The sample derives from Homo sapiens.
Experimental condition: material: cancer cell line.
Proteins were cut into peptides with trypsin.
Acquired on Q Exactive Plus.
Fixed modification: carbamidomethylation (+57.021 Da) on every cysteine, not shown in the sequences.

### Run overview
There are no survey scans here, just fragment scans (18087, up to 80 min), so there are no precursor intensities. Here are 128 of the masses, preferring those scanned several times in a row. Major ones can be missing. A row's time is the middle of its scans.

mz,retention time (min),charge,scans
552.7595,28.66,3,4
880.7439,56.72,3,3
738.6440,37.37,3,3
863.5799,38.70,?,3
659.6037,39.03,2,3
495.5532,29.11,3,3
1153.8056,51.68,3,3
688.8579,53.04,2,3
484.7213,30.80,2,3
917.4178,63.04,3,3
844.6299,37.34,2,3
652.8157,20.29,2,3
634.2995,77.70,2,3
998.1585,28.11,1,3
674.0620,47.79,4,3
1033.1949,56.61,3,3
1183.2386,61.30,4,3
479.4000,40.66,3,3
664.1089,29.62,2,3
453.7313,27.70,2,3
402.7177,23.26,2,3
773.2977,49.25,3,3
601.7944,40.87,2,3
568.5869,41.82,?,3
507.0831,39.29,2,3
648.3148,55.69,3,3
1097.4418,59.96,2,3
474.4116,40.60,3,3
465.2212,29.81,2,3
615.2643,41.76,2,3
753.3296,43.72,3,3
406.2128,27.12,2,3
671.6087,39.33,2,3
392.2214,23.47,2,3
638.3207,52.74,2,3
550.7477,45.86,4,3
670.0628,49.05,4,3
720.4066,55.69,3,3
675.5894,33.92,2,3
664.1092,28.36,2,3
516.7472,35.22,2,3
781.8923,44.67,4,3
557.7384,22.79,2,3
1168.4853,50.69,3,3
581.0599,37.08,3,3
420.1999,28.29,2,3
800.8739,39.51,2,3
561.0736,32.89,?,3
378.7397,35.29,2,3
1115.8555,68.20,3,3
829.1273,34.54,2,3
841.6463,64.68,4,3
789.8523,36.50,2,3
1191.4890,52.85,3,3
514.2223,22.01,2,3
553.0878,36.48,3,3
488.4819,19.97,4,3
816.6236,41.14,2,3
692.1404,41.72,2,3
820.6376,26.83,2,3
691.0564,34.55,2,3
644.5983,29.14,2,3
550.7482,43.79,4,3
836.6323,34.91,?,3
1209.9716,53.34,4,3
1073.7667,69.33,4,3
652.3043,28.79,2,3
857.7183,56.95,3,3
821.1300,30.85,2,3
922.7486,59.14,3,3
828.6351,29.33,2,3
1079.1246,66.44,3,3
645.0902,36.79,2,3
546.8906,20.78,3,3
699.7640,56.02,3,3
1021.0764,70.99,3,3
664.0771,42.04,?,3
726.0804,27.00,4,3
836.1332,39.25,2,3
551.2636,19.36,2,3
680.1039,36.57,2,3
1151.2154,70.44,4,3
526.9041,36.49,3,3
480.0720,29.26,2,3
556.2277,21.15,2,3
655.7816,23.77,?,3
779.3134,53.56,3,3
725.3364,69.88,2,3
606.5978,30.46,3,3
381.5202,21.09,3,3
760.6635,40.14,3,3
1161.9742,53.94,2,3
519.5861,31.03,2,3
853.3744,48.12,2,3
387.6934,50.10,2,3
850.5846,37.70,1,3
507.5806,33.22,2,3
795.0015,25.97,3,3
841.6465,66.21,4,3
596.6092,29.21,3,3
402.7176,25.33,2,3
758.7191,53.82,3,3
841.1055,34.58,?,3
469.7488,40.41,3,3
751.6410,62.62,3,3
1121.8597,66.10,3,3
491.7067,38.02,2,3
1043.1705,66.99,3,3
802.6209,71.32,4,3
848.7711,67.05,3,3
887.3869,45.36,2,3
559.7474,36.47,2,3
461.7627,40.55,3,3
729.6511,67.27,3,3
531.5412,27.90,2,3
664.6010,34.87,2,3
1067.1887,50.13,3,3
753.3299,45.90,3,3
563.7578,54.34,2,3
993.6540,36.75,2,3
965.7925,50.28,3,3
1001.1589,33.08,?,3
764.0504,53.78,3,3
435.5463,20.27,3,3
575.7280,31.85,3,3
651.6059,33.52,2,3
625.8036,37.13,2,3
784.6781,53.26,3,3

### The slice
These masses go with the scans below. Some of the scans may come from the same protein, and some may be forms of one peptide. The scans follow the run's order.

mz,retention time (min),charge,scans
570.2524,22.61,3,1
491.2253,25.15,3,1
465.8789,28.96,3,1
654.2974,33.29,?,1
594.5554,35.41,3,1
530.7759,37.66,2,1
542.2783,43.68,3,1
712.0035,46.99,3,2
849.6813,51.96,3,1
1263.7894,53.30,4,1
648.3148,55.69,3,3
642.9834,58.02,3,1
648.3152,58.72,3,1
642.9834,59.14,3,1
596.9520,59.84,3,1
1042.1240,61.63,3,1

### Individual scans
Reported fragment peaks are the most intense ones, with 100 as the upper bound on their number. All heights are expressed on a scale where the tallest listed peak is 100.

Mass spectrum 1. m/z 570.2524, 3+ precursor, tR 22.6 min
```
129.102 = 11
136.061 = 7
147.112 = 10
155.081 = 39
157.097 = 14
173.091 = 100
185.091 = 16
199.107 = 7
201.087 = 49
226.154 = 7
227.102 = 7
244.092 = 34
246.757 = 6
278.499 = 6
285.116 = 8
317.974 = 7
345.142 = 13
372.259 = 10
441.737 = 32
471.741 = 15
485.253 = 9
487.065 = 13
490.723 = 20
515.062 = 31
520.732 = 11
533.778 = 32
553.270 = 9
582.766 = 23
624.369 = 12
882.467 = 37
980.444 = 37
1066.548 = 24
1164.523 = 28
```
Interpreted peaks: {"147.11": "y1 +K", "372.26": "y3 +PK", "553.27": "y4 +T[+79.9663]", "980.44": "y8", "490.72": "y8^2", "1164.52": "y10 +PS", "582.77": "y10^2", "201.09": "b2 +AE", "129.10": "y1-H2O", "882.47": "y8-H3PO4", "441.74": "y8-H3PO4^2", "485.25": "y9-H3PO4^2", "1066.55": "y10-H3PO4", "533.78": "y10-H3PO4^2", "173.09": "a2", "157.10": "internal PS-CO", "185.09": "internal PS", "199.11": "internal TP", "226.15": "internal PK", "244.09": "internal NE", "345.14": "internal DGAT"}
Match: AEDGATPSPSNET[+79.9663]PKK (probable)

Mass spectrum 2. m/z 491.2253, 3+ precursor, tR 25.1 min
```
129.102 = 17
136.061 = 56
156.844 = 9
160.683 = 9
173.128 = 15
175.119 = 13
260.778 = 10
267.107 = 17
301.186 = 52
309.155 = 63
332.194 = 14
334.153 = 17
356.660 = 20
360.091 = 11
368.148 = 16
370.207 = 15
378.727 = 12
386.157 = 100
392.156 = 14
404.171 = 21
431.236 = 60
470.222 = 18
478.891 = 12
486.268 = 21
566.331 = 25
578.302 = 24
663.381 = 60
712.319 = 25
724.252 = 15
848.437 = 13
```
Interpreted peaks: nothing assigned
Match: unassigned

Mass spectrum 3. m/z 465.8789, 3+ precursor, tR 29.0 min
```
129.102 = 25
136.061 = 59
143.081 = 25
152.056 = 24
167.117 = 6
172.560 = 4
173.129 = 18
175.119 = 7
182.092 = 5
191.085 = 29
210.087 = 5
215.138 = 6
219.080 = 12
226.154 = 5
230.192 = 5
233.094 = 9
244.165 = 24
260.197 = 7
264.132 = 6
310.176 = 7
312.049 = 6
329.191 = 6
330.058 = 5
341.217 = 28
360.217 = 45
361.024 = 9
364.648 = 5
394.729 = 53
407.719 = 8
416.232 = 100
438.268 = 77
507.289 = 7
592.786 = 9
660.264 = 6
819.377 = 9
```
Interpreted peaks: nothing assigned
Match: unassigned

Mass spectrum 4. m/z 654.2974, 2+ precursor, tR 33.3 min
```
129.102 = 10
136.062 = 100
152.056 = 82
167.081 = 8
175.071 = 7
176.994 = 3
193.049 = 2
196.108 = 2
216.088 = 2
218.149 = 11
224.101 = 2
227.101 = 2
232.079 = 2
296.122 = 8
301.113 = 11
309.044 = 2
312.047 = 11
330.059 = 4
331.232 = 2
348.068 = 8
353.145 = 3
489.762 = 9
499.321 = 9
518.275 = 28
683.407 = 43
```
Interpreted peaks: {"218.15": "y2 +AK", "331.23": "y3 +I", "499.32": "y5 +PA", "683.41": "y7 +PS", "175.07": "b2 +SS", "129.10": "y1-H2O", "489.76": "y10-H3PO4^2", "518.28": "y11-H3PO4^2", "301.11": "b4-H3PO4"}
Match: SSGS[+79.9663]PEPSPAIAK (confident)

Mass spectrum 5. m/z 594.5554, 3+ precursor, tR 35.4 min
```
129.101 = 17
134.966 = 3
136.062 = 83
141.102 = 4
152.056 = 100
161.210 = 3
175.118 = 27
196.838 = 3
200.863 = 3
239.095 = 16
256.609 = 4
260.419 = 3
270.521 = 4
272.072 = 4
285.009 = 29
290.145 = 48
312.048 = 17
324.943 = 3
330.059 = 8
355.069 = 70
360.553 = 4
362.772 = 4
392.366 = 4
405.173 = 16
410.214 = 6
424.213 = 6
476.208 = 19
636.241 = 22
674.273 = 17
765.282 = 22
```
Interpreted peaks: {"175.12": "y1 +R", "290.15": "y2 +D", "405.17": "y3 +D"}
Match: KS[+79.9663]DT[+79.9663]NEWNKNDDR (probable)

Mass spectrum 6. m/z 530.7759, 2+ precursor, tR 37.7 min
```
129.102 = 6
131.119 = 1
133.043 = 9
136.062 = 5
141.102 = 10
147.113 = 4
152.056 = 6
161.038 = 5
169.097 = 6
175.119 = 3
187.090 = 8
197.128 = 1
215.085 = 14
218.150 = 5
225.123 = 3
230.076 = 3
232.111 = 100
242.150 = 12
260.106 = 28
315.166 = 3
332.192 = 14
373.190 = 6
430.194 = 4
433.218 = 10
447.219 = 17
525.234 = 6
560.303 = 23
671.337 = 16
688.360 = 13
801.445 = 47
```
Interpreted peaks: {"147.11": "y1 +K", "218.15": "y2 +A", "332.19": "y3 +N", "447.22": "y4 +D", "560.30": "y5 +I", "688.36": "y6 +Q", "801.45": "y7 +L", "260.11": "b2 +CV", "373.19": "b3 +L", "129.10": "y1-H2O", "315.17": "y3-NH3", "430.19": "y4-NH3", "671.34": "y6-NH3", "133.04": "a1", "232.11": "a2", "230.08": "internal DN", "242.15": "internal LQ"}
Match: CVLQIDNAK (confident)

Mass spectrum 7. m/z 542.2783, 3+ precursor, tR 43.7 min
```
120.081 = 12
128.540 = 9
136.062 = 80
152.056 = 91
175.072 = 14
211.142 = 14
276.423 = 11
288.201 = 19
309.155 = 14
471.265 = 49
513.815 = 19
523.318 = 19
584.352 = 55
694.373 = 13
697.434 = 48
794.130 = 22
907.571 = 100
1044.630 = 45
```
Interpreted peaks: {"471.27": "y4", "584.35": "y5 +L", "697.43": "y6 +L", "907.57": "y8 +PL", "1044.63": "y9 +H", "175.07": "b2 +SS", "211.14": "internal PL"}
Match: SST[+79.9663]PQHPLLLAQPR (likely); SS[+79.9663]TPQHPLLLAQPR (unlikely)

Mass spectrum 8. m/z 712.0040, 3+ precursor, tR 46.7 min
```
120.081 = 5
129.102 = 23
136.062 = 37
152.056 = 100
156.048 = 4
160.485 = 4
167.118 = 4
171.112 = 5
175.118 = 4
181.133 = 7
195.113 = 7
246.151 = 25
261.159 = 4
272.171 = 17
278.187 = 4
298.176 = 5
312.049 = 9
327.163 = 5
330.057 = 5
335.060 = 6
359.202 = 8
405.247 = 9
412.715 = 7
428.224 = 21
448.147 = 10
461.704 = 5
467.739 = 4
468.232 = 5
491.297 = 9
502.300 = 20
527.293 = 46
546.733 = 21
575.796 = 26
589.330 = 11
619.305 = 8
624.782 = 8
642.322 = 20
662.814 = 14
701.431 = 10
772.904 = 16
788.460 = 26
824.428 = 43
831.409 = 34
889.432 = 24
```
Interpreted peaks: {"175.12": "y1 +R", "272.17": "y2 +P", "359.20": "y3 +S", "491.30": "b5", "246.15": "b5^2", "701.43": "b7 +PI", "788.46": "b8 +S", "428.22": "y4-H3PO4", "527.29": "y5-H3PO4", "642.32": "y6-H3PO4", "461.70": "y8-H3PO4^2", "624.78": "y11-H3PO4^2", "298.18": "internal PIS", "327.16": "internal PTQ", "405.25": "internal PPPI", "502.30": "internal PPPPI", "589.33": "internal PPPPIS"}
Match: KAPPPPISPTQLS[+79.9663]DVS[+79.9663]SPR (likely); KAPPPPISPTQLS[+79.9663]DVSS[+79.9663]PR (unlikely); KAPPPPISPT[+79.9663]QLSDVS[+79.9663]SPR (unlikely)

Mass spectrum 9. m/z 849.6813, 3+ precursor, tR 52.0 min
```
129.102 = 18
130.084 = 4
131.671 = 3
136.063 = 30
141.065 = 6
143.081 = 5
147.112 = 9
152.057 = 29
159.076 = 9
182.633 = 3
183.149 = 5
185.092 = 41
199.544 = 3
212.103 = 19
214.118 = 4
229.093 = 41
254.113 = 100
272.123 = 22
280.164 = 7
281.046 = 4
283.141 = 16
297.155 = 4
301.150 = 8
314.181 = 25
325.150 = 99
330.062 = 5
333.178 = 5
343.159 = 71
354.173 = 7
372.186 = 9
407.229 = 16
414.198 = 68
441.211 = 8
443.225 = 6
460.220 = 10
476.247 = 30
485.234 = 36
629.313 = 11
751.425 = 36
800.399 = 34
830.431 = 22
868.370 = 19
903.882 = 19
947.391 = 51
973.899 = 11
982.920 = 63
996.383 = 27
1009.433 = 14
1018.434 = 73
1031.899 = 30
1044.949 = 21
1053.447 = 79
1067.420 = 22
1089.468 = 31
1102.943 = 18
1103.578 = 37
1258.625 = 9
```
Interpreted peaks: {"147.11": "y1 +K", "333.18": "y3 +GE", "143.08": "b2 +AA", "301.15": "b4 +SA", "372.19": "b5 +A", "443.23": "b6 +A", "129.10": "y1-H2O", "130.08": "y1-NH3", "212.10": "b3-H2O", "283.14": "b4-H2O", "354.17": "b5-H2O"}
Match: AASAAAASAAAASAASGS[+79.9663]PGPGEGS[+79.9663]AGGEK (unlikely); AASAAAAS[+79.9663]AAAASAASGSPGPGEGS[+79.9663]AGGEK (unlikely); AASAAAASAAAASAAS[+79.9663]GSPGPGEGS[+79.9663]AGGEK (unlikely); AASAAAASAAAAS[+79.9663]AASGSPGPGEGS[+79.9663]AGGEK (unlikely)

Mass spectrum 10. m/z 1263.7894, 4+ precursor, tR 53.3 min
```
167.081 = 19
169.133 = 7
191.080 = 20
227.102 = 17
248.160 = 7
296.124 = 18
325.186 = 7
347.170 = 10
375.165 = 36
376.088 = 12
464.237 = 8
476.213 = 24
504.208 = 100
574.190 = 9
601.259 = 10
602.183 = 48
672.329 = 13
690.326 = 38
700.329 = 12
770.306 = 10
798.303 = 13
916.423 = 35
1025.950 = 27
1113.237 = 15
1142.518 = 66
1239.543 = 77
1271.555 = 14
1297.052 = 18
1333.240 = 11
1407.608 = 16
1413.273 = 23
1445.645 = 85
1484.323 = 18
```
Interpreted peaks: nothing assigned
Match: unassigned

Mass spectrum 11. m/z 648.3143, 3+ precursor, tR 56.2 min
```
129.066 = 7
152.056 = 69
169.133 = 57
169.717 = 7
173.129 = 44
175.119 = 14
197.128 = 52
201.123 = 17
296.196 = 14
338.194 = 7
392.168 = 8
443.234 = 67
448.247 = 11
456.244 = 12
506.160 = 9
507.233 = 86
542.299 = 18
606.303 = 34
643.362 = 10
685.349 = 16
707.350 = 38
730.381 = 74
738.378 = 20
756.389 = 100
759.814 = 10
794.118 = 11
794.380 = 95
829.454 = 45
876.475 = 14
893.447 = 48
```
Interpreted peaks: {"175.12": "y1 +R", "507.23": "y4 +GM[+15.9949]Q", "606.30": "y5 +V", "707.35": "y6 +T", "794.38": "y7 +S", "893.45": "y8 +V", "201.12": "b2 +SL", "443.23": "y4-CH4SO", "542.30": "y5-CH4SO", "730.38": "y7-CH4SO", "829.45": "y8-CH4SO", "685.35": "b7-H3PO4", "756.39": "b8-H3PO4", "173.13": "a2", "169.13": "internal PV-CO", "197.13": "internal PV", "296.20": "internal PVV"}
Match: SLSSS[+79.9663]LQAPVVSTVGM[+15.9949]QR (unlikely); SLSS[+79.9663]SLQAPVVSTVGM[+15.9949]QR (unlikely); SLS[+79.9663]SSLQAPVVSTVGM[+15.9949]QR (unlikely)

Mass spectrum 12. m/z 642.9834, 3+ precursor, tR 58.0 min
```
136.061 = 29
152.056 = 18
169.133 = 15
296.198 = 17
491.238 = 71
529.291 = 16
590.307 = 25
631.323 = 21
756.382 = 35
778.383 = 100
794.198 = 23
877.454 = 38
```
Interpreted peaks: {"491.24": "y4", "590.31": "y5 +V", "778.38": "y7 +ST", "877.45": "y8 +V", "756.38": "b8-H3PO4", "296.20": "internal PVV"}
Match: S[+79.9663]LSSSLQAPVVSTVGMQR (unlikely); SLSS[+79.9663]SLQAPVVSTVGMQR (unlikely); SLSSS[+79.9663]LQAPVVSTVGMQR (unlikely); SLS[+79.9663]SSLQAPVVSTVGMQR (unlikely)

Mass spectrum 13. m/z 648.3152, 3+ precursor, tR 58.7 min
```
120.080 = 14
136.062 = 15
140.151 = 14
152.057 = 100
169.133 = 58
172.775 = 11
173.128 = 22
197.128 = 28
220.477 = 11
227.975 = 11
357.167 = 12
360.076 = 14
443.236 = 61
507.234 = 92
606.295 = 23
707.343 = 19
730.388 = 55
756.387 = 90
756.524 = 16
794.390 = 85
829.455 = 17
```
Interpreted peaks: {"507.23": "y4", "606.30": "y5 +V", "707.34": "y6 +T", "794.39": "y7 +S", "443.24": "y4-CH4SO", "730.39": "y7-CH4SO", "829.46": "y8-CH4SO", "756.39": "b8-H3PO4", "169.13": "internal PV-CO", "197.13": "internal PV"}
Match: S[+79.9663]LSSSLQAPVVSTVGM[+15.9949]QR (possible); SLSS[+79.9663]SLQAPVVSTVGM[+15.9949]QR (unlikely); SLSSS[+79.9663]LQAPVVSTVGM[+15.9949]QR (unlikely); SLS[+79.9663]SSLQAPVVSTVGM[+15.9949]QR (unlikely)

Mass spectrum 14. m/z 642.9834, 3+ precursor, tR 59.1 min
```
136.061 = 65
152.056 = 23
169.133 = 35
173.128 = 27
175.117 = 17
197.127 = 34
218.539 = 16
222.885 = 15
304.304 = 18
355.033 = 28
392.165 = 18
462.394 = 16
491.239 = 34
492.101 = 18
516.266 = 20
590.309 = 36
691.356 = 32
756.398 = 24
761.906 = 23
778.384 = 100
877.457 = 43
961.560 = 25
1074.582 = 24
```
Interpreted peaks: {"175.12": "y1 +R", "491.24": "y4 +GMQ", "590.31": "y5 +V", "691.36": "y6 +T", "778.38": "y7 +S", "877.46": "y8 +V", "169.13": "internal PV-CO", "197.13": "internal PV"}
Match: S[+79.9663]LSSSLQAPVVSTVGMQR (unlikely); SLSS[+79.9663]SLQAPVVSTVGMQR (unlikely); SLSSS[+79.9663]LQAPVVSTVGMQR (unlikely); SLS[+79.9663]SSLQAPVVSTVGMQR (unlikely)

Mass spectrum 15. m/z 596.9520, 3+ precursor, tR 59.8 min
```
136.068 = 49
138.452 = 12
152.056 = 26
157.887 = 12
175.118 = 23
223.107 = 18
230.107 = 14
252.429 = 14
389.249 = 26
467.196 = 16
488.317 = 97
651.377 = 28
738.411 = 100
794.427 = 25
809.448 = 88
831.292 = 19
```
Interpreted peaks: {"175.12": "y1 +R", "389.25": "y3 +TL", "488.32": "y4 +V", "651.38": "y5 +Y", "738.41": "y6 +S", "809.45": "y7 +A"}
Match: S[+79.9663]PTPESSTIASYVTLR (possible); SPT[+79.9663]PESSTIASYVTLR (unlikely); SPTPESS[+79.9663]TIASYVTLR (unlikely); SPTPES[+79.9663]STIASYVTLR (unlikely)

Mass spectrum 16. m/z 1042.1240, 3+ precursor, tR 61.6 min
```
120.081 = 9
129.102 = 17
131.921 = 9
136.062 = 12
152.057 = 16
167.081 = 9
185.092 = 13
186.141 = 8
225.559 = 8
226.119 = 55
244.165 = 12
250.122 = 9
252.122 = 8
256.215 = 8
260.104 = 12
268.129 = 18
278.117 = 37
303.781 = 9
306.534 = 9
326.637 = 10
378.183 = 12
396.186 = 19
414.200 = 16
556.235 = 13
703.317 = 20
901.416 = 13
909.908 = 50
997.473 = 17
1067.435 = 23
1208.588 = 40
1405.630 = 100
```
Interpreted peaks: {"278.12": "y2 +CV", "556.24": "y4 +FM", "1067.44": "y9", "1405.63": "y12 +PQL", "703.32": "y12^2", "909.91": "y16^2", "901.42": "y16-NH3^2", "1208.59": "b13-H3PO4", "167.08": "internal SP-H2O", "185.09": "internal SP", "226.12": "internal QP", "414.20": "internal PSTQ", "120.08": "immonium F"}
Match: SLSPS[+79.9663]PESSASPVPSTQPQLTEGSHFMCV (unlikely); SLSPSPESSAS[+79.9663]PVPSTQPQLTEGSHFMCV (unlikely); SLS[+79.9663]PSPESSASPVPSTQPQLTEGSHFMCV (unlikely); S[+79.9663]LSPSPESSASPVPSTQPQLTEGSHFMCV (unlikely)

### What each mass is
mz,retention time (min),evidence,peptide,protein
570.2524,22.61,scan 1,AEDGATPSPSNET[+79.9663]PKK,MARCKS
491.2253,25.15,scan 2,unlabelled,-
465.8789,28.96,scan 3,unlabelled,-
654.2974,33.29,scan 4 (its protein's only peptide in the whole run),SSGS[+79.9663]PEPSPAIAK,DCAF15 (rests on one peptide)
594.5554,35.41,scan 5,KS[+79.9663]DT[+79.9663]NEWNKNDDR,RAI14
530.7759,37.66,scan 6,CVLQIDNAK,KRT20 (or a close relative)
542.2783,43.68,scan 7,SST[+79.9663]PQHPLLLAQPR (site uncertain),DOT1L
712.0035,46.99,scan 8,KAPPPPISPTQLS[+79.9663]DVS[+79.9663]SPR (site uncertain),RAI14
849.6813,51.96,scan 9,AASAAAASAAAASAASGS[+79.9663]PGPGEGS[+79.9663]AGGEK (only a guess),"TRIM28, if the peptide is right"
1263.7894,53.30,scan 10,unlabelled,-
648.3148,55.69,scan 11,SLSSS[+79.9663]LQAPVVSTVGM[+15.9949]QR (site uncertain),KRT20 (or a close relative)
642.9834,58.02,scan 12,S[+79.9663]LSSSLQAPVVSTVGMQR (site uncertain),KRT20 (or a close relative)
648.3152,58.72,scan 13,S[+79.9663]LSSSLQAPVVSTVGM[+15.9949]QR (site uncertain),KRT20 (or a close relative)
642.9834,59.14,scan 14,S[+79.9663]LSSSLQAPVVSTVGMQR (site uncertain),KRT20 (or a close relative)
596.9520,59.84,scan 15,S[+79.9663]PTPESSTIASYVTLR (site uncertain),PLEKHA5
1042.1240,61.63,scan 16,SLSPS[+79.9663]PESSASPVPSTQPQLTEGSHFMCV (only a guess),"PLEKHA5, if the peptide is right"

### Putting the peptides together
- Scans 5 and 8: 2 peptides of Ankycorbin (RAI14, Q9P0K7). These scans cover residues 10-22 and 274-292 of its 980 residues.
- Scans 6, 11, 12, 13 and 14: 2 peptides of Keratin, type I cytoskeletal 20 (KRT20, P35900). These scans cover residues 11-28 and 141-149 of its 424 residues.